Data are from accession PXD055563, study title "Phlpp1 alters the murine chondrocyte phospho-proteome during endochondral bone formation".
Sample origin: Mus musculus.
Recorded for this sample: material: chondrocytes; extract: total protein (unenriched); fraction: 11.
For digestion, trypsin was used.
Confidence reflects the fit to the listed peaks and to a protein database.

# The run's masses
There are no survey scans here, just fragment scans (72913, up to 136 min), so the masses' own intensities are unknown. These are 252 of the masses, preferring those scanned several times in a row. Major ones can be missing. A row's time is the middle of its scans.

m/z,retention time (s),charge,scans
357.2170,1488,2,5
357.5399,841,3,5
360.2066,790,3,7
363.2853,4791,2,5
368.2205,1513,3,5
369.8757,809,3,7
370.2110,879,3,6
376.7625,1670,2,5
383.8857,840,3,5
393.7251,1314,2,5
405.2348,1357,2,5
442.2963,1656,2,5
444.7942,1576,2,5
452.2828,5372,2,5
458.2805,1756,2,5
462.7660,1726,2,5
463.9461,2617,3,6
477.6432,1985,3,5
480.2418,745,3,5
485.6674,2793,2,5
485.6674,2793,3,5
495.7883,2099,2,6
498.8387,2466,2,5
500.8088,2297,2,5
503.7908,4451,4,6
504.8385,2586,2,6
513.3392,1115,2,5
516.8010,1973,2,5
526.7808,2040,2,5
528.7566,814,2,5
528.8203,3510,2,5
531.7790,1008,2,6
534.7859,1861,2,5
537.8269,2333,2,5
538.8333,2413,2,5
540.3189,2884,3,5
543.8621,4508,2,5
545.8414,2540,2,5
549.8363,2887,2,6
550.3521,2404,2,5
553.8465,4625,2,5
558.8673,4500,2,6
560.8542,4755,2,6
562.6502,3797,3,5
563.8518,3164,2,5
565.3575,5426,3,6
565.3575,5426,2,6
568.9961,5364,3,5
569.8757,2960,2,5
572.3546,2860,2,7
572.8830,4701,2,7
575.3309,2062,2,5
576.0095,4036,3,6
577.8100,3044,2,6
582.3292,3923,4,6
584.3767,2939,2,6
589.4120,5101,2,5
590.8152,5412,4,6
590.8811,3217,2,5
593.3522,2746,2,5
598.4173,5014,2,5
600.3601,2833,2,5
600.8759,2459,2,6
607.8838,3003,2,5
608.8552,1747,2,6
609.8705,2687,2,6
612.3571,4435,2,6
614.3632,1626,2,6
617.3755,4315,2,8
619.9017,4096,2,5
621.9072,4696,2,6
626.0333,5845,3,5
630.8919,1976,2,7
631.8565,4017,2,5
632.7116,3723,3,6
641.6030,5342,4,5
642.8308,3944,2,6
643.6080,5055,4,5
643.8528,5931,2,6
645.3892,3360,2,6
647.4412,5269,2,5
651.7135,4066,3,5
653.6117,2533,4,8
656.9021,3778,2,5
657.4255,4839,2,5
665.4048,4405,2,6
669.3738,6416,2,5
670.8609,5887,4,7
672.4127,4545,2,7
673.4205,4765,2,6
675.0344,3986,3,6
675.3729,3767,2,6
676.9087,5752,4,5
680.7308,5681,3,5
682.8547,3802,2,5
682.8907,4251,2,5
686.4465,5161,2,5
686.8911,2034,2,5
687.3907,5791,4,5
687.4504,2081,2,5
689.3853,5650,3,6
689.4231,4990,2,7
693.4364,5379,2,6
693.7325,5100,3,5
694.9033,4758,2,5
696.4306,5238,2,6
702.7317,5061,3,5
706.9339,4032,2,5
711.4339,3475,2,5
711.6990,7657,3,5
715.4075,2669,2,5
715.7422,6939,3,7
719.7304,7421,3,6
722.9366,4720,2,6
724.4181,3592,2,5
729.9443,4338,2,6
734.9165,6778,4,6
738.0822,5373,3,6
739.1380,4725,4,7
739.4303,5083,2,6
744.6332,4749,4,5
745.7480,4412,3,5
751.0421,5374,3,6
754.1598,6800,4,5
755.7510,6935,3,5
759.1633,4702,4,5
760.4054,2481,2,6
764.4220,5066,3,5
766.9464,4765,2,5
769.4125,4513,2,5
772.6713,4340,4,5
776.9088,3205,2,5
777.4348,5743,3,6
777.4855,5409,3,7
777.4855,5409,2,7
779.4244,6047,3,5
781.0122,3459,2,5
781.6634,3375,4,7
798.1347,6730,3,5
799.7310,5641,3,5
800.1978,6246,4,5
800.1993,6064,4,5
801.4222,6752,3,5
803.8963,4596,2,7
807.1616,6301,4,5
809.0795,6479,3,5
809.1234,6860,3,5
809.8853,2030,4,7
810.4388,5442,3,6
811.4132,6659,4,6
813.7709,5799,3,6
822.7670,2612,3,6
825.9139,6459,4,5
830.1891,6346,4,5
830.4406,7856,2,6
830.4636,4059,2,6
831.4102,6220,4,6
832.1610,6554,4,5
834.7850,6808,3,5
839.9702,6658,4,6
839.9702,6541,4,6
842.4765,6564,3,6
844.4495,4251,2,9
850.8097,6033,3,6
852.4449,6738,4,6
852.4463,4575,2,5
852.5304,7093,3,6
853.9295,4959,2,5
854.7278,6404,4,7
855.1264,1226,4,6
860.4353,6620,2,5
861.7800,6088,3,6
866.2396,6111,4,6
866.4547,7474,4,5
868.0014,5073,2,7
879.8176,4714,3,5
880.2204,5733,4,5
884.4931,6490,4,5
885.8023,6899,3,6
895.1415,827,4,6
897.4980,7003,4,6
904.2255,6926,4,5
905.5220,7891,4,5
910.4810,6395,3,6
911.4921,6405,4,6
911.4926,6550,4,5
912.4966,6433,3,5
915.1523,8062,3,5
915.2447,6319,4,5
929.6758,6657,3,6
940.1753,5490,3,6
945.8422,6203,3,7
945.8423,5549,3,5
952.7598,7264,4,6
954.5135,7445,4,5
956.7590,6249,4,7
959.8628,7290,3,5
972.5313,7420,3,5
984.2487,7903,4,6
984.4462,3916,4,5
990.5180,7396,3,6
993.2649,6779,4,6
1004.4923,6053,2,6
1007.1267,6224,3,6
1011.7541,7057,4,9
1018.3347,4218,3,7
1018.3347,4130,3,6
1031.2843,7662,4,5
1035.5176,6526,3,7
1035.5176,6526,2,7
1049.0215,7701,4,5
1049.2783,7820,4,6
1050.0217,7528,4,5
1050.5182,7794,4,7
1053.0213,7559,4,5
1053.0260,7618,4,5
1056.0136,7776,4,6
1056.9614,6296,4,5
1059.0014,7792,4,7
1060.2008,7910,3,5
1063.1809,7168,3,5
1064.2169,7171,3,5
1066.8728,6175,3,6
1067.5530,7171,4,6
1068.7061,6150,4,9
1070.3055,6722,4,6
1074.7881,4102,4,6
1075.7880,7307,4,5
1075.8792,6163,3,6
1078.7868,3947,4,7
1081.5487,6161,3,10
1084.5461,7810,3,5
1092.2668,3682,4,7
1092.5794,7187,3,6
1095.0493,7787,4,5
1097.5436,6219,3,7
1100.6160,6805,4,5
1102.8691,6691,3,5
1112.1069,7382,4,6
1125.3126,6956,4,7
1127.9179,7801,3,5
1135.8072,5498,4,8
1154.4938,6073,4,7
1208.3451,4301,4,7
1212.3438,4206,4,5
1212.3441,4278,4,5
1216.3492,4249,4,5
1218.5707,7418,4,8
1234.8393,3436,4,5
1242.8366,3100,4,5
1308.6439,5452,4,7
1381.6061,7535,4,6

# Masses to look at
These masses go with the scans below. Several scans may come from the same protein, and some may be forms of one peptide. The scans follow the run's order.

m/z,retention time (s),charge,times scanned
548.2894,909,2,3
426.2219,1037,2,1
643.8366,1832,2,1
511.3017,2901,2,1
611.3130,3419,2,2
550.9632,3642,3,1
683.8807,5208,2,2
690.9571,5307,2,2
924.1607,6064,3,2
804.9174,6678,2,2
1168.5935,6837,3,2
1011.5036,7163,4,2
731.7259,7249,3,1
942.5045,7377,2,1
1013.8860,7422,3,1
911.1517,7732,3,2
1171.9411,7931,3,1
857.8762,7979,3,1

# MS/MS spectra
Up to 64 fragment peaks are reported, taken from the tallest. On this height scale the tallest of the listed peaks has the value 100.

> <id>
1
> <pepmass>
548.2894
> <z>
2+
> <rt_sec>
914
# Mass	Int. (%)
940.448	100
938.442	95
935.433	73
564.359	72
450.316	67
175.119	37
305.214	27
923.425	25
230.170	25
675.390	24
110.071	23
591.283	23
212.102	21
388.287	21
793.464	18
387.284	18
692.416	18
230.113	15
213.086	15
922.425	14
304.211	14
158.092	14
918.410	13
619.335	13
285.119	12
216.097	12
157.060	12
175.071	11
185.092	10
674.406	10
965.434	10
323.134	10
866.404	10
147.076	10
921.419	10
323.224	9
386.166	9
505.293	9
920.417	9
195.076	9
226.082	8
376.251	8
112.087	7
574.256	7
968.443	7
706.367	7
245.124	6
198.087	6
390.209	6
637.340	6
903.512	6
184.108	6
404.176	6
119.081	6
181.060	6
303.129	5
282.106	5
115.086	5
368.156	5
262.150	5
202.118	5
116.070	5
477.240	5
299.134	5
Fragment ions: 175.119 is y1+ | 305.214 is intact tag | 591.283 is y5+ | 158.092 is y1-NH3+ | 619.335 is b3+ | 505.293 is b2+ | 376.251 is b1+ | 112.087 is Imm-R-NH3 | 574.256 is y5-NH3+ | 706.367 is b4+ | 245.124 is y2-NH3+ | 390.209 is y3+ | 262.150 is y2+ | 477.240 is y4+
Peptide candidates:
1. (tmtpro)-AENSQSR	90%

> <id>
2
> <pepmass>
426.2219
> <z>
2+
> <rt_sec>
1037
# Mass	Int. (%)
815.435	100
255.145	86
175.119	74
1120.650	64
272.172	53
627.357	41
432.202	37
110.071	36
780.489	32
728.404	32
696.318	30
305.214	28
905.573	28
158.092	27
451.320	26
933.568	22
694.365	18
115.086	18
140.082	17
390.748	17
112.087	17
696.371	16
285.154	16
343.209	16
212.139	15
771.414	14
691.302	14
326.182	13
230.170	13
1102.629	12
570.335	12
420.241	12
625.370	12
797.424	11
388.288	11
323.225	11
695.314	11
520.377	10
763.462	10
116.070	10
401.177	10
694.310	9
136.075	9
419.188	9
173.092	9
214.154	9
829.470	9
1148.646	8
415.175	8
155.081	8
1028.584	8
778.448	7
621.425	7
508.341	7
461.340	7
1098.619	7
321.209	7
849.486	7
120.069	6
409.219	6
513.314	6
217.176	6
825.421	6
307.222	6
Fragment ions: no ion series assigned
Peptide candidates: not identified

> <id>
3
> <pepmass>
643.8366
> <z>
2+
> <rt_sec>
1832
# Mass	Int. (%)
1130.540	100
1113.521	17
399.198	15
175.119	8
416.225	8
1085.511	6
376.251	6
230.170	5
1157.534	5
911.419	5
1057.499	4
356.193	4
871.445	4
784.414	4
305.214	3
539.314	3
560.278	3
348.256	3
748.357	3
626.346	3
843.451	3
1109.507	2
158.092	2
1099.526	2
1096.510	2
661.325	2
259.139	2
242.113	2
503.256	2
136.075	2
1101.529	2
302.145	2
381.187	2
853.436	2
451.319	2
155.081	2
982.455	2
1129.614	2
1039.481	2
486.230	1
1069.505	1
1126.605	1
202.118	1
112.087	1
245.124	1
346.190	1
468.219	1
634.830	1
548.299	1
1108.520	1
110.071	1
Fragment ions: 399.198 is y4-NH3+ | 175.119 is y1+ | 416.225 is y4+ | 376.251 is b1+ | 911.419 is y9+ | 871.445 is b6+ | 784.414 is b5+ | 305.214 is intact tag | 539.314 is b2+ | 560.278 is y6+ | 348.256 is a1+ | 748.357 is y8+ | 626.346 is b3+ | 843.451 is a6+ | 158.092 is y1-NH3+ | 661.325 is y7+ | 242.113 is int(GSP) | 503.256 is y5+ | 136.075 is Imm-Y | 302.145 is y3-NH3+ | 853.436 is b6-H2O+ | 486.230 is y5-NH3+ | 112.087 is Imm-R-NH3 | 245.124 is y2-NH3+ | 634.830 is precursor-H2O++
Peptide candidates:
1. (tmtpro)-AYSTGSPGSR	99%

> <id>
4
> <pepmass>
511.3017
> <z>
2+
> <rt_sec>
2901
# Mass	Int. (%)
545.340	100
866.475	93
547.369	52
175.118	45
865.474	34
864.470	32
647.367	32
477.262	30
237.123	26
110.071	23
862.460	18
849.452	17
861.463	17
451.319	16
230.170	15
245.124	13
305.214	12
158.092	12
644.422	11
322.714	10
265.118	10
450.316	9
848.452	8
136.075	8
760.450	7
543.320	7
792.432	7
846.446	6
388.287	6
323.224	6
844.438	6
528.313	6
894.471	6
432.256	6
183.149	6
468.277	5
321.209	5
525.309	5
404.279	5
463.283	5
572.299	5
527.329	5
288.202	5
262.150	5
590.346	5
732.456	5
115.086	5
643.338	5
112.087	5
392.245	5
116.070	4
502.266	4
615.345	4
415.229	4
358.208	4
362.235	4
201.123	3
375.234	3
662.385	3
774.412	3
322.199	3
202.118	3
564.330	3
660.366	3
Fragment ions: 545.340 is y5+ | 175.118 is y1+ | 647.367 is b4+ | 477.262 is b2+ | 245.124 is y2-NH3+ | 305.214 is intact tag | 158.092 is y1-NH3+ | 760.450 is b5+ | 528.313 is y5-NH3+ | 432.256 is y4+ | 527.329 is y5-H2O+ | 262.150 is y2+ | 590.346 is b3+ | 732.456 is a5+ | 643.338 is y6-NH3+ | 112.087 is Imm-R-NH3 | 415.229 is y4-NH3+ | 358.208 is y3-NH3+ | 362.235 is b1+ | 375.234 is y3+ | 660.366 is y6+
Peptide candidates:
1. (tmtpro)-GDIGLSR	85%
2. (tmtpro)-GDLGLSR	15%
These differ only by I and L, which have the same mass.

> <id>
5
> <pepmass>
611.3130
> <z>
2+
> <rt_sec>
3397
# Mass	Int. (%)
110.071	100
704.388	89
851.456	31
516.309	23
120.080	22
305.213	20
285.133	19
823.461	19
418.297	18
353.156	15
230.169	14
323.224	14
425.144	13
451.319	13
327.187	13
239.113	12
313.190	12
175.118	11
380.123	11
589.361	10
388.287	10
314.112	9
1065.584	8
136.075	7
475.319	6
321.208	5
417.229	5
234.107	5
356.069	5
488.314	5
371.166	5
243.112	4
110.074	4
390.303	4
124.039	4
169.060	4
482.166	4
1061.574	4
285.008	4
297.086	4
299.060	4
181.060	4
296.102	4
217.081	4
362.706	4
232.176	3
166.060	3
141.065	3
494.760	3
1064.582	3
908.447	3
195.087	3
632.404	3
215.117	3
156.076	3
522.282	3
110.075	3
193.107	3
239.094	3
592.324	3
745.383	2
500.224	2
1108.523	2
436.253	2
Fragment ions: 110.071 is Imm-H | 704.388 is b4+ | 851.456 is b5+ | 120.080 is Imm-F | 305.213 is intact tag | 285.133 is int(FH) | 823.461 is a5+ | 418.297 is b1+ | 353.156 is y3-H2O+ | 239.113 is int(HT) | 589.361 is b3+ | 475.319 is b2+ | 234.107 is y2+ | 371.166 is y3+ | 390.303 is a1+ | 217.081 is y2-NH3+ | 494.760 is b6++ | 500.224 is y4-H2O+
Peptide candidates:
1. (tmtpro)-LGNDFHTN	98%

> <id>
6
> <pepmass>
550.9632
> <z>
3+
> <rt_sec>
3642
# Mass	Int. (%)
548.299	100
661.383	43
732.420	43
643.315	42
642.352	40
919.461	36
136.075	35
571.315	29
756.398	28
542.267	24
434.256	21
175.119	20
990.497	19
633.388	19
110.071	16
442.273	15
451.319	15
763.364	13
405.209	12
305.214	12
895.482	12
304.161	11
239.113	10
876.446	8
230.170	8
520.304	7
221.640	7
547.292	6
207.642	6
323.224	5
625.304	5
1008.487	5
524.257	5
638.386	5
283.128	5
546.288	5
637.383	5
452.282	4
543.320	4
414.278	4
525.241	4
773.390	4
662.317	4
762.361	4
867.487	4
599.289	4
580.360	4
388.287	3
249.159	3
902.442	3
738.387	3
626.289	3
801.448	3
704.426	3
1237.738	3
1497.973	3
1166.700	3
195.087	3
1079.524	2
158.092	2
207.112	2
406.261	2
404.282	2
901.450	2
Fragment ions: 548.299 is b2+ | 661.383 is b3+ | 732.420 is b4+ | 643.315 is y5+ | 919.461 is y7+ | 136.075 is Imm-Y | 756.398 is y6+ | 542.267 is y4+ | 434.256 is b1+ | 175.119 is y1+ | 990.497 is y8+ | 633.388 is a3+ | 110.071 is Imm-H | 405.209 is y3+ | 305.214 is intact tag | 895.482 is b5+ | 304.161 is y2+ | 239.113 is int(TH) | 520.304 is a2+ | 625.304 is y5-H2O+ | 524.257 is y4-H2O+ | 525.241 is y4-NH3+ | 867.487 is a5+ | 902.442 is y7-NH3+ | 738.387 is y6-H2O+ | 626.289 is y5-NH3+ | 704.426 is a4+ | 158.092 is y1-NH3+ | 406.261 is a1+ | 901.450 is y7-H2O+
Peptide candidates:
1. (tmtpro)-ENIAYLTHTER	99%
Likely co-fragmented peptide: (tmtpro)-HEAMITDLEER [z=3] - 546.288 is y4+ | 571.315 is b2+ | 642.352 is b3+ | 762.361 is y6+ | 773.390 is b4+

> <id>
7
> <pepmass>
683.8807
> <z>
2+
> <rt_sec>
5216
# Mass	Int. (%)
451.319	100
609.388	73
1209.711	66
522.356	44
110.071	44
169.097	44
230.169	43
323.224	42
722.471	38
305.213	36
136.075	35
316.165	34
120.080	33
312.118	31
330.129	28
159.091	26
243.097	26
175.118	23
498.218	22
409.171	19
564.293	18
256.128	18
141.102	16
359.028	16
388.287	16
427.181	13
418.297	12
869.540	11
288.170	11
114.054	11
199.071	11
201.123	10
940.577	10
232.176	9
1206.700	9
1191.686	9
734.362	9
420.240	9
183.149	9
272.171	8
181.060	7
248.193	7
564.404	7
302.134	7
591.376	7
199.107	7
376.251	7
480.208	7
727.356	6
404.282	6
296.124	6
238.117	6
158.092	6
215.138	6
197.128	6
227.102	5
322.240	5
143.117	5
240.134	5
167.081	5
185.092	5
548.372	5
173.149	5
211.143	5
Fragment ions: 451.319 is y1+ | 609.388 is y3+ | 522.356 is y2+ | 169.097 is int(PA) | 722.471 is y4+ | 305.213 is intact tag | 316.165 is int(PAF) | 120.080 is Imm-F | 312.118 is b3-H2O+ | 330.129 is b3+ | 243.097 is b2+ | 498.218 is b5+ | 409.171 is b4-H2O+ | 256.128 is int(SPA) | 141.102 is int(PA-CO) | 427.181 is b4+ | 869.540 is y5+ | 114.054 is b1+ | 201.123 is int(LS) | 940.577 is y6+ | 302.134 is a3+ | 591.376 is y3-H2O+ | 480.208 is b5-H2O+ | 238.117 is int(SPA-H2O) | 167.081 is int(SP-H2O) | 185.092 is int(SP)
Peptide candidates:
1. (ac)-AESPAFLSAK(tmtpro)	99%

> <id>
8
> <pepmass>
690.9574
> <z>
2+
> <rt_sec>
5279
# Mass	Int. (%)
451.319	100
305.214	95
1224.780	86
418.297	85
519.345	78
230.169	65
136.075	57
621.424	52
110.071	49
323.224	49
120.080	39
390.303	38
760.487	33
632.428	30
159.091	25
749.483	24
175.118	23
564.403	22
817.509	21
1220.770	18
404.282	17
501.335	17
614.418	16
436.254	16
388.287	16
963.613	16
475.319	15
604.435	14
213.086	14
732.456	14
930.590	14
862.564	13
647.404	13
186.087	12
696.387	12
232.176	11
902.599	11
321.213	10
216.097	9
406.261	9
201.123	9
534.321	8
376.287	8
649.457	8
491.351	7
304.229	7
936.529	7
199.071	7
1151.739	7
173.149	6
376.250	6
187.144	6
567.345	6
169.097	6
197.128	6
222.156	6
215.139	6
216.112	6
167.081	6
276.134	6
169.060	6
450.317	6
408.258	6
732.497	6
Fragment ions: 451.319 is y1+ | 305.214 is intact tag | 418.297 is b1+ | 519.345 is b2+ | 621.424 is y3+ | 390.303 is a1+ | 760.487 is b4+ | 632.428 is b3+ | 749.483 is y4+ | 564.403 is y2+ | 817.509 is b5+ | 501.335 is b2-H2O+ | 614.418 is b3-H2O+ | 963.613 is y6+ | 604.435 is a3+ | 732.456 is y4-NH3+ | 930.590 is b6+ | 862.564 is y5+ | 186.087 is int(QG) | 902.599 is a6+ | 491.351 is a2+ | 187.144 is int(TI-CO) | 197.128 is int(TI-H2O) | 215.139 is int(TI) | 732.497 is a4+
Peptide candidates:
1. (tmtpro)-LTIQGLK(tmtpro)	99%

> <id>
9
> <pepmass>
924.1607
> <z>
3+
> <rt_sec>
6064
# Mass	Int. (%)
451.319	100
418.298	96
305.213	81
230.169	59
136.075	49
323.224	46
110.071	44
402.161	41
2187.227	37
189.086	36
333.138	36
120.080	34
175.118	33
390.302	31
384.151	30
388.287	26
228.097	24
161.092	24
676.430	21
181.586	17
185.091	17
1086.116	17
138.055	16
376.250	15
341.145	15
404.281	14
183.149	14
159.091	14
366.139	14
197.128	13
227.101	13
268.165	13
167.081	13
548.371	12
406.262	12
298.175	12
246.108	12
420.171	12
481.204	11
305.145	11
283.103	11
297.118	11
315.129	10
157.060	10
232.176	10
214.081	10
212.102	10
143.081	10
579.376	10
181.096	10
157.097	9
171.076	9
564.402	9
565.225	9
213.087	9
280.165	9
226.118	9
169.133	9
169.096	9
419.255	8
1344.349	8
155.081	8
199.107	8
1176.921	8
Fragment ions: no ion series assigned
Peptide candidates: not identified

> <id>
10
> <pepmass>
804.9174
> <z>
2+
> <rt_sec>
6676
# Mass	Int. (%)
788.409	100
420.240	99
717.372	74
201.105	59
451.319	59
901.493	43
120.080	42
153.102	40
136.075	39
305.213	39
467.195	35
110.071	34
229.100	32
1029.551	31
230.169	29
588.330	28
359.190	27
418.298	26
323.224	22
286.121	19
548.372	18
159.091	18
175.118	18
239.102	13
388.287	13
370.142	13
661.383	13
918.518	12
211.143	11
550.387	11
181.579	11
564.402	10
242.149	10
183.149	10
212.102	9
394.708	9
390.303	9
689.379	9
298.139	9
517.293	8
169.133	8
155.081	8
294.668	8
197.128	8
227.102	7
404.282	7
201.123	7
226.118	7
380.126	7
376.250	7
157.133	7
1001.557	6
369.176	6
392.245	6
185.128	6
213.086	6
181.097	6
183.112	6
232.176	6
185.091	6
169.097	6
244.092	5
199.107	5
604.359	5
Fragment ions: 788.409 is b5+ | 420.240 is b1+ | 717.372 is b4+ | 901.493 is b6+ | 136.075 is Imm-Y | 305.213 is intact tag | 467.195 is y4+ | 1029.551 is b7+ | 588.330 is b3+ | 286.121 is int(PMG) | 239.102 is y2+ | 370.142 is y3+ | 689.379 is a4+ | 298.139 is int(PAE) | 517.293 is b2+ | 1001.557 is a7+ | 369.176 is int(PAEA) | 392.245 is a1+
Peptide candidates:
1. (tmtpro)-DPAEALQLPMGY	99%

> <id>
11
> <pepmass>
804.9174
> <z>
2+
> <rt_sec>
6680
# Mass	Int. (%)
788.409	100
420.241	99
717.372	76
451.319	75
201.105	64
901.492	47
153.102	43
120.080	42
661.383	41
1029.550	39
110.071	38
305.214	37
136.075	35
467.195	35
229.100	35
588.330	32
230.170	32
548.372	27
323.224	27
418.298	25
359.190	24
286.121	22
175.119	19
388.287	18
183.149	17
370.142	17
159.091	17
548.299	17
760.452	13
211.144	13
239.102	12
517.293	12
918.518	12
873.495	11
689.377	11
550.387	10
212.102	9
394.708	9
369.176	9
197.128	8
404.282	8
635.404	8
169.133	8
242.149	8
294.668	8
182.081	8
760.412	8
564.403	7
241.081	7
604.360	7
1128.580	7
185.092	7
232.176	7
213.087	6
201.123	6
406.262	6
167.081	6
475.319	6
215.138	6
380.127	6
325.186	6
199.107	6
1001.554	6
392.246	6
The same precursor as scan 10 and at about the same time. The peaks in common include that scan's b3+, b4+, b5+, b6+, b7+, y2+, y3+ and y4+.
Fragment ions: 788.409 is b5+ | 420.241 is b1+ | 717.372 is b4+ | 901.492 is b6+ | 1029.550 is b7+ | 305.214 is intact tag | 136.075 is Imm-Y | 467.195 is y4+ | 588.330 is b3+ | 286.121 is int(PMG) | 370.142 is y3+ | 239.102 is y2+ | 517.293 is b2+ | 873.495 is a6+ | 689.377 is a4+ | 369.176 is int(PAEA) | 182.081 is y1+ | 760.412 is a5+ | 1001.554 is a7+ | 392.246 is a1+
Peptide candidates:
1. (tmtpro)-DPAEALQLPMGY	99%

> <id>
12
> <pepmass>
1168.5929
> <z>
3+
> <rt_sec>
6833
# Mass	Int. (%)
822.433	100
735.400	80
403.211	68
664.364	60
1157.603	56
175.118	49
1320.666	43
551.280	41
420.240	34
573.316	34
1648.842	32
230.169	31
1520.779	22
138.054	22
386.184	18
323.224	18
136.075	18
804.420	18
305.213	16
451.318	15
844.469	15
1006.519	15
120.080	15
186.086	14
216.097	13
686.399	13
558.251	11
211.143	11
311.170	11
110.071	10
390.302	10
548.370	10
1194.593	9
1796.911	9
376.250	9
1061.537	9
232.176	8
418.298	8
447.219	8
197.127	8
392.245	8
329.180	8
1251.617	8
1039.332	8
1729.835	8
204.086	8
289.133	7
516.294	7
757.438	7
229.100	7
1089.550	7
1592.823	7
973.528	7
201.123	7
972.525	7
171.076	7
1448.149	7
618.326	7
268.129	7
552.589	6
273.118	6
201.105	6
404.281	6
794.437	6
Fragment ions: 822.433 is b5+ | 735.400 is b4+ | 403.211 is y3+ | 664.364 is b3+ | 1157.603 is y11+ | 175.118 is y1+ | 1320.666 is y12+ | 551.280 is b2+ | 420.240 is b1+ | 573.316 is y5+ | 1648.842 is y16+ | 1520.779 is y14+ | 386.184 is y3-NH3+ | 136.075 is Imm-Y | 804.420 is b5-H2O+ | 305.213 is intact tag | 844.469 is y8+ | 1006.519 is b7+ | 120.080 is Imm-F | 186.086 is int(GQ) | 216.097 is int(SQ) | 686.399 is y6+ | 558.251 is int(PSTSGQ) | 211.143 is int(LP) | 311.170 is int(QLS-H2O) | 1194.593 is b9+ | 392.245 is a1+ | 329.180 is int(QLS) | 1251.617 is b10+ | 289.133 is y2-NH3+ | 516.294 is y4+ | 757.438 is y7+ | 229.100 is int(PM) | 1089.550 is b8-H2O+ | 973.528 is y9+ isotope | 201.123 is int(LS) | 972.525 is y9+ | 273.118 is int(SGQ) | 201.105 is int(PM-CO) | 794.437 is a5+
Peptide candidates:
1. (tmtpro)-DMLASPSTSGQLSQFGASLYGQQSALGLPMR at M+1	99%

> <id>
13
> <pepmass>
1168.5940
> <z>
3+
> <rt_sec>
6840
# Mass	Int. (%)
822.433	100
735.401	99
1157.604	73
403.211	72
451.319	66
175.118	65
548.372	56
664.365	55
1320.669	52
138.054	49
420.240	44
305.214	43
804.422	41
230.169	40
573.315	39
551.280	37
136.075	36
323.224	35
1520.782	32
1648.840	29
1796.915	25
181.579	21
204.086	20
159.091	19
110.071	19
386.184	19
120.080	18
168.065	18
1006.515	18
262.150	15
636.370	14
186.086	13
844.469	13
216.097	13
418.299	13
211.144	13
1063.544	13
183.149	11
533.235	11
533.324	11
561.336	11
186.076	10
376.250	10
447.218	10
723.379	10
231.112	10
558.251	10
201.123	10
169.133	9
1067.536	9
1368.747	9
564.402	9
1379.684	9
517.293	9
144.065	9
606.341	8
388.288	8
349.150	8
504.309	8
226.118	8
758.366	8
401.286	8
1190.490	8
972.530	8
Fragment ions: 822.433 is b5+ | 735.401 is b4+ | 1157.604 is y11+ | 403.211 is y3+ | 175.118 is y1+ | 664.365 is b3+ | 1320.669 is y12+ | 420.240 is b1+ | 305.214 is intact tag | 804.422 is b5-H2O+ | 573.315 is y5+ | 551.280 is b2+ | 136.075 is Imm-Y | 1520.782 is y14+ | 1648.840 is y16+ | 386.184 is y3-NH3+ | 120.080 is Imm-F | 1006.515 is b7+ | 636.370 is a3+ | 186.086 is int(GQ) | 844.469 is y8+ | 216.097 is int(SQ) | 211.144 is int(LP) | 183.149 is int(LP-CO) | 558.251 is int(PSTSGQ) | 201.123 is int(LS) | 1379.684 is b11+ | 349.150 is int(YGQ) | 972.530 is y9+
Peptide candidates:
1. (tmtpro)-DMLASPSTSGQLSQFGASLYGQQSALGLPMR at M+1	99%

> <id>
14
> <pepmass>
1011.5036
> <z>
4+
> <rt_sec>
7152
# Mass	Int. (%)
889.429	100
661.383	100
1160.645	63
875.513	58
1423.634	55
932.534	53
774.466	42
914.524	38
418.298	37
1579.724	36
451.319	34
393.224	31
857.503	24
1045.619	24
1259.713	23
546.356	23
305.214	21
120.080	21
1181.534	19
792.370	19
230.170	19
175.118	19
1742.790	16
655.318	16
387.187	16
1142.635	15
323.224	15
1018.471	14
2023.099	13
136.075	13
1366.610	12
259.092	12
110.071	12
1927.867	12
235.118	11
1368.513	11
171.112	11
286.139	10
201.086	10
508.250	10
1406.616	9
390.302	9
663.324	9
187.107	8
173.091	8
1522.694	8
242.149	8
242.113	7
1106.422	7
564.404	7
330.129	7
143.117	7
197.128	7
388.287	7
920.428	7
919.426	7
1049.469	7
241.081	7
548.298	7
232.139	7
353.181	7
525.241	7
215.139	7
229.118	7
Fragment ions: 661.383 is b3+ | 932.534 is b6+ | 774.466 is b4+ | 914.524 is b6-H2O+ | 418.298 is b1+ | 546.356 is b2+ | 305.214 is intact tag | 120.080 is Imm-F | 175.118 is y1+ | 387.187 is int(DLAS) | 136.075 is Imm-Y | 390.302 is a1+
Peptide candidates:
1. (tmtpro)-LQDLASM(ox)INVEYLSGSADGSESFQDPAK(tmtpro)SDSR at M+1	45%
2. (tmtpro)-LQDLASMINVEYLSGSADGSESFQDP(ox)AK(tmtpro)SDSR at M+1	15%
3. anything else	40%
The fragments leave the site open.

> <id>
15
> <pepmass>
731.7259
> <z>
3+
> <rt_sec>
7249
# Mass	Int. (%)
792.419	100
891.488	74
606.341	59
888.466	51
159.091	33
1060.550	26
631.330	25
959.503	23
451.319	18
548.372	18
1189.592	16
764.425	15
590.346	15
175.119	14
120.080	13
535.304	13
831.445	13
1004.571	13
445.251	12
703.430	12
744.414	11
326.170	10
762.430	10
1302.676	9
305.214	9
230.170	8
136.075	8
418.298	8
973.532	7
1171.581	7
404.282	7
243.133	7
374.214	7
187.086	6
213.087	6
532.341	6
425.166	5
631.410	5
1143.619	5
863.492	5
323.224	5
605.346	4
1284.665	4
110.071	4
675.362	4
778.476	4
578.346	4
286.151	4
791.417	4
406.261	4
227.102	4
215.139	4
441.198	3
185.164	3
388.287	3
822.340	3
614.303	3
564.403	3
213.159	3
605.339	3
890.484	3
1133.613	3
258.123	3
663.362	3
Fragment ions: 792.419 is b4+ | 891.488 is b5+ | 606.341 is b3+ | 888.466 is y8+ | 159.091 is Imm-W | 1060.550 is y10+ | 631.330 is y5+ | 959.503 is y9+ | 1189.592 is y11+ | 764.425 is a4+ | 175.119 is y1+ | 535.304 is b2+ | 831.445 is y7+ | 1004.571 is b6+ | 445.251 is y4+ | 744.414 is y6+ | 1302.676 is y12+ | 305.214 is intact tag | 1171.581 is y11-H2O+ | 243.133 is int(LE) | 374.214 is y3+ | 863.492 is a5+ | 1284.665 is y12-H2O+ | 578.346 is a3+ | 286.151 is y2-NH3+ | 406.261 is b1+ | 215.139 is int(LE-CO) | 185.164 is int(VL-CO) | 614.303 is y5-NH3+ | 213.159 is int(VL) | 1133.613 is b7+ | 258.123 is int(AW)
Peptide candidates:
1. (tmtpro)-TEAWVLETAGSLWAAQR	99%

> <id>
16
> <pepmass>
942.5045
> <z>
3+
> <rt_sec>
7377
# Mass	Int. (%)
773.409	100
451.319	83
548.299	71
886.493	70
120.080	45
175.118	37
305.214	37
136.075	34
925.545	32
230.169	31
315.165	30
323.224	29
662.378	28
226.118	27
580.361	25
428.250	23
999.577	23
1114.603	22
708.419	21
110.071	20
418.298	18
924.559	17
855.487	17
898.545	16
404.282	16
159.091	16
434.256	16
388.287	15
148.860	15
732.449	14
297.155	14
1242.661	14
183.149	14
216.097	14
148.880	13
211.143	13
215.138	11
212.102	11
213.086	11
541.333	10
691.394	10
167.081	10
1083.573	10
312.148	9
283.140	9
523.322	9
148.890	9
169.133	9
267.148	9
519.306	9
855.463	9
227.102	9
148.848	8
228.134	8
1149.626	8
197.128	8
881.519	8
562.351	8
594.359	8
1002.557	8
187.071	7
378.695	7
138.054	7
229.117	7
Fragment ions: 773.409 is b4+ | 451.319 is y1+ | 548.299 is b2+ | 886.493 is b5+ | 120.080 is Imm-F | 305.214 is intact tag | 136.075 is Imm-Y | 226.118 is int(PQ) | 580.361 is y2+ | 428.250 is y4++ | 999.577 is b6+ | 1114.603 is b7+ | 708.419 is y3+ | 855.487 is y4+ | 434.256 is b1+ | 1242.661 is b9+ | 215.138 is int(IT) | 212.102 is int(NP) | 691.394 is y3-NH3+ | 1149.626 is y6+ | 197.128 is int(IT-H2O) | 562.351 is y2-H2O+ | 1002.557 is y5+ | 187.071 is int(DA) | 229.117 is int(LD)
Peptide candidates:
1. (tmtpro)-ENPQLLDAGITGYFFFQEK(tmtpro)	99%

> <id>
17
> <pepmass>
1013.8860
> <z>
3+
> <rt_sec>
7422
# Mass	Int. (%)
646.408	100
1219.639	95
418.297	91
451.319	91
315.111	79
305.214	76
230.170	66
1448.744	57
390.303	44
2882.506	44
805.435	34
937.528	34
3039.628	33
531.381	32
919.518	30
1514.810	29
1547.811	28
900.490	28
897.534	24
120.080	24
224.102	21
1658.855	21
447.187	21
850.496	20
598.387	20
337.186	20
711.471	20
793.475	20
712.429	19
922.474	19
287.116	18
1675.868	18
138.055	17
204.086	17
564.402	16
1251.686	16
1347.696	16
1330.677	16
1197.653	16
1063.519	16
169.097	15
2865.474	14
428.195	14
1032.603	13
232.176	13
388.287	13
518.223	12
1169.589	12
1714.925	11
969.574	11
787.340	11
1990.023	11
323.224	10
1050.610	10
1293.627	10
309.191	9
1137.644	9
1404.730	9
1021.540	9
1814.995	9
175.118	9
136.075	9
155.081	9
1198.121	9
Fragment ions: no ion series assigned
Peptide candidates: none found

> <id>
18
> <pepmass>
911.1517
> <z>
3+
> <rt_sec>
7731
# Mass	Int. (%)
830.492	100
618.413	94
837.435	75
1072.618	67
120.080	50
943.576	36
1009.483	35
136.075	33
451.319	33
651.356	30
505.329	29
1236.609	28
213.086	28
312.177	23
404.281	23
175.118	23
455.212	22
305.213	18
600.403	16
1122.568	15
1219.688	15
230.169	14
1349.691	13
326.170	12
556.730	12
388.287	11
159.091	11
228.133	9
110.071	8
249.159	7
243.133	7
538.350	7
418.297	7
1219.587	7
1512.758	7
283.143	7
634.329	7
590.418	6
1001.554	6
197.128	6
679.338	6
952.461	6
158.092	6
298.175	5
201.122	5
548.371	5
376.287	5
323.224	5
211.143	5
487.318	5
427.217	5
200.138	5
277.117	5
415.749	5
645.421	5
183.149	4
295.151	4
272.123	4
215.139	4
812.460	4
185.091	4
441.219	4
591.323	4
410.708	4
Fragment ions: 830.492 is b5+ | 618.413 is b3+ | 837.435 is y6+ | 1072.618 is b7+ | 120.080 is Imm-F | 943.576 is b6+ | 1009.483 is y8+ | 136.075 is Imm-Y | 651.356 is y5+ | 505.329 is b2+ | 1236.609 is y10+ | 213.086 is int(PD) | 312.177 is y2+ | 404.281 is b1+ | 175.118 is y1+ | 455.212 is int(PDLE) | 305.213 is intact tag | 600.403 is b3-H2O+ | 1122.568 is y9+ | 1219.688 is b8+ | 1349.691 is y11+ | 326.170 is int(LPD) | 159.091 is Imm-W | 228.133 is int(IN) | 110.071 is Imm-H | 243.133 is int(LE) | 1219.587 is y10-NH3+ | 1512.758 is y12+ | 634.329 is y5-NH3+ | 590.418 is a3+ | 197.128 is int(TL-H2O) | 952.461 is y7+ | 158.092 is y1-NH3+ | 376.287 is a1+ | 211.143 is int(LP) | 487.318 is b2-H2O+ | 427.217 is int(TLPD) | 200.138 is int(IN-CO) | 277.117 is int(EF) | 183.149 is int(LP-CO) | 295.151 is y2-NH3+ | 215.139 is int(TL) | 185.091 is int(PD-CO) | 441.219 is y3+ | 410.708 is y6-NH3++
Peptide candidates:
1. (tmtpro)-VTLPDLEFYINLGDWPLEHR	99%

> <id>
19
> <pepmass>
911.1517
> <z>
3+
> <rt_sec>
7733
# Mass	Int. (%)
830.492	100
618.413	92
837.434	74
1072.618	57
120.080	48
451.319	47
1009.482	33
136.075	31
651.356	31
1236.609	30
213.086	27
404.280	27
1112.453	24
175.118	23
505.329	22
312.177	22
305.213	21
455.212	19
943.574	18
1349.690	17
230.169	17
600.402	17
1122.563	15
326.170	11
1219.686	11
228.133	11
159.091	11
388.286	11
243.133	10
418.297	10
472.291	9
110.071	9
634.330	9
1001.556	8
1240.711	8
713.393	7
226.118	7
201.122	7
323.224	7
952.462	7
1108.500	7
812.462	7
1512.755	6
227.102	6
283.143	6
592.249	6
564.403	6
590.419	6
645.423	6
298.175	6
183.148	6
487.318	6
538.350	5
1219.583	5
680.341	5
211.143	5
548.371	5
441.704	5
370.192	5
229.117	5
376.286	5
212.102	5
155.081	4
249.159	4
The same precursor as scan 18 and at about the same time. The peaks in common include scan 18's y5+, y6+, y7+, y8+, y9+, y10+, y11+ and y12+.
Fragment ions: 830.492 is b5+ | 618.413 is b3+ | 837.434 is y6+ | 1072.618 is b7+ | 120.080 is Imm-F | 1009.482 is y8+ | 136.075 is Imm-Y | 651.356 is y5+ | 1236.609 is y10+ | 213.086 is int(PD) | 404.280 is b1+ | 175.118 is y1+ | 505.329 is b2+ | 312.177 is y2+ | 305.213 is intact tag | 455.212 is int(PDLE) | 943.574 is b6+ | 1349.690 is y11+ | 600.402 is b3-H2O+ | 1122.563 is y9+ | 326.170 is int(LPD) | 1219.686 is b8+ | 228.133 is int(IN) | 159.091 is Imm-W | 243.133 is int(LE) | 110.071 is Imm-H | 634.330 is y5-NH3+ | 201.122 is int(DL-CO) | 952.462 is y7+ | 1512.755 is y12+ | 590.419 is a3+ | 183.148 is int(LP-CO) | 487.318 is b2-H2O+ | 1219.583 is y10-NH3+ | 211.143 is int(LP) | 229.117 is int(DL) | 376.286 is a1+
Peptide candidates:
1. (tmtpro)-VTLPDLEFYINLGDWPLEHR	99%

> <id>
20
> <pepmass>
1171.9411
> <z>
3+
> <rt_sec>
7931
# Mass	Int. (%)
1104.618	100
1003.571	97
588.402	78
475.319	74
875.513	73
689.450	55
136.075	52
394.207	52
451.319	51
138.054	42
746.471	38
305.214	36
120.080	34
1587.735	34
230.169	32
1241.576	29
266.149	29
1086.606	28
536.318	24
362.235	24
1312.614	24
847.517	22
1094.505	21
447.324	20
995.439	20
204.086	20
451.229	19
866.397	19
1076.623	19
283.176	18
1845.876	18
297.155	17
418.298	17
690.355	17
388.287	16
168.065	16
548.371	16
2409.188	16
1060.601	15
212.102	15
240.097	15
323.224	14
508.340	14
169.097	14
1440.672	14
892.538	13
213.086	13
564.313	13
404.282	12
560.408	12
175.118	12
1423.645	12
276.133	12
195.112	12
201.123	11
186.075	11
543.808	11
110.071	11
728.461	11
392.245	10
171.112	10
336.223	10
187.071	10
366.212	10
Fragment ions: 1104.618 is b8+ | 1003.571 is b7+ | 588.402 is b3+ | 475.319 is b2+ | 875.513 is b6+ | 689.450 is b4+ | 136.075 is Imm-Y | 394.207 is int(PPAQ) | 746.471 is b5+ | 305.214 is intact tag | 120.080 is Imm-F | 1587.735 is y13+ | 1241.576 is y10+ | 266.149 is int(PPA) | 1086.606 is b8-H2O+ | 362.235 is b1+ | 1312.614 is y11+ | 847.517 is a6+ | 1094.505 is y9+ | 447.324 is a2+ | 995.439 is y8+ | 451.229 is int(PPAQG) | 866.397 is y7+ | 1076.623 is a8+ | 297.155 is int(PAQ) | 169.097 is int(PA) | 1440.672 is y12+ | 564.313 is int(PPAQGL) | 560.408 is a3+ | 1423.645 is y12-NH3+ | 276.133 is int(FQ) | 195.112 is int(PP) | 201.123 is int(SL) | 728.461 is b5-H2O+ | 171.112 is int(GL) | 187.071 is int(GE)
Peptide candidates:
1. (tmtpro)-GLLTGEQTPPAQGLGSLFQAFVEREEQAYA at M+2	99%

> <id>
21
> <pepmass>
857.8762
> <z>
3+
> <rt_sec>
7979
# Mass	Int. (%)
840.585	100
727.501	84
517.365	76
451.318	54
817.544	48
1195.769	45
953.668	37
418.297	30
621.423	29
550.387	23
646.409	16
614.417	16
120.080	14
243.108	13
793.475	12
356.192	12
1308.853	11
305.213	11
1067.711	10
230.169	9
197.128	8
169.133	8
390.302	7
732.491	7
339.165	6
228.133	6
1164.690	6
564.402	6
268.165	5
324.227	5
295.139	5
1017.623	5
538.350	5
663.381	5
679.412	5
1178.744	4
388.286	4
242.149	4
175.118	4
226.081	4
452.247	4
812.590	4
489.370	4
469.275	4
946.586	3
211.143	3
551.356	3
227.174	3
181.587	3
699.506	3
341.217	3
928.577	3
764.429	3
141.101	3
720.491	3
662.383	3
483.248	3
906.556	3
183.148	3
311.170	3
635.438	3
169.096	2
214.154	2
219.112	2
Fragment ions: 840.585 is b5+ | 727.501 is b4+ | 517.365 is b2+ | 451.318 is y1+ | 817.544 is y5+ | 1195.769 is b8+ | 953.668 is b6+ | 418.297 is b1+ | 621.423 is y3+ | 550.387 is y2+ | 614.417 is b3+ | 120.080 is Imm-F | 243.108 is int(NQ) | 356.192 is int(LNQ) | 1308.853 is b9+ | 305.213 is intact tag | 1067.711 is b7+ | 197.128 is int(VP) | 169.133 is int(VP-CO) | 390.302 is a1+ | 228.133 is int(LN) | 1164.690 is y8+ | 268.165 is int(PVA) | 324.227 is int(PLL) | 1017.623 is y7+ | 679.412 is int(PLLLNQ) | 1178.744 is b8-NH3+ | 242.149 is int(QL) | 812.590 is a5+ | 489.370 is a2+ | 469.275 is int(LLNQ) | 946.586 is y6+ | 211.143 is int(PL) | 551.356 is int(PLLLN) | 227.174 is int(LL) | 699.506 is a4+ | 341.217 is int(LLN) | 928.577 is y6-H2O+ | 720.491 is y4+ | 183.148 is int(PL-CO) | 214.154 is int(QL-CO) | 219.112 is int(FA)
Peptide candidates:
1. (tmtpro)-LVPLLLNQLVFAEPVAVK(tmtpro)	99%

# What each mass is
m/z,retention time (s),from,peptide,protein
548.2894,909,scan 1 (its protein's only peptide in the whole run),(tmtpro)-AENSQSR,Nars2 (rests on one peptide)
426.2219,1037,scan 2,unknown,-
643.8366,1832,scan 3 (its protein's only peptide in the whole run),(tmtpro)-AYSTGSPGSR,Ripor1 (rests on one peptide)
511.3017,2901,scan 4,(tmtpro)-GDIGLSR,Nsd1 (or a close relative)
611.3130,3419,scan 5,(tmtpro)-LGNDFHTN,Rps17
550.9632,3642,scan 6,(tmtpro)-ENIAYLTHTER,Tfip11
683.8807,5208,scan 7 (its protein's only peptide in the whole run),(ac)-AESPAFLSAK(tmtpro),Armt1 (rests on one peptide)
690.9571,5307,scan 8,(tmtpro)-LTIQGLK(tmtpro),Aco2
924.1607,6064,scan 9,unknown,-
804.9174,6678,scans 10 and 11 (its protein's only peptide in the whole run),(tmtpro)-DPAEALQLPMGY,Farsa (rests on one peptide)
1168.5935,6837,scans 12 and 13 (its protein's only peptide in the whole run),(tmtpro)-DMLASPSTSGQLSQFGASLYGQQSALGLPMR at M+1,Cnot2 (rests on one peptide)
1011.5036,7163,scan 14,(tmtpro)-LQDLASM(ox)INVEYLSGSADGSESFQDPAK(tmtpro)SDSR at M+1 (only a guess),"Nsd1, if the peptide is right"
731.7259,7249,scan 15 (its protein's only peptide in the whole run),(tmtpro)-TEAWVLETAGSLWAAQR,Scrn2 (rests on one peptide)
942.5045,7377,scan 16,(tmtpro)-ENPQLLDAGITGYFFFQEK(tmtpro),Poglut3
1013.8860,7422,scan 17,unknown,-
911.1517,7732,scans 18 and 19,(tmtpro)-VTLPDLEFYINLGDWPLEHR,Poglut3
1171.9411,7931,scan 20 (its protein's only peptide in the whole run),(tmtpro)-GLLTGEQTPPAQGLGSLFQAFVEREEQAYA at M+2,Scrn2 (rests on one peptide)
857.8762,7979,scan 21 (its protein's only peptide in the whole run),(tmtpro)-LVPLLLNQLVFAEPVAVK(tmtpro),Scyl3 (rests on one peptide)

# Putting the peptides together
- Scans 15 and 20: 2 peptides of Secernin-2 (Scrn2, Q8VCA8). These scans cover residues 167-183 and 396-425 of its 425 residues.
- Scans 16, 18 and 19: 2 peptides of Protein O-glucosyltransferase 3 (Poglut3, G5E897). These scans cover residues 225-244 and 327-345 of its 503 residues.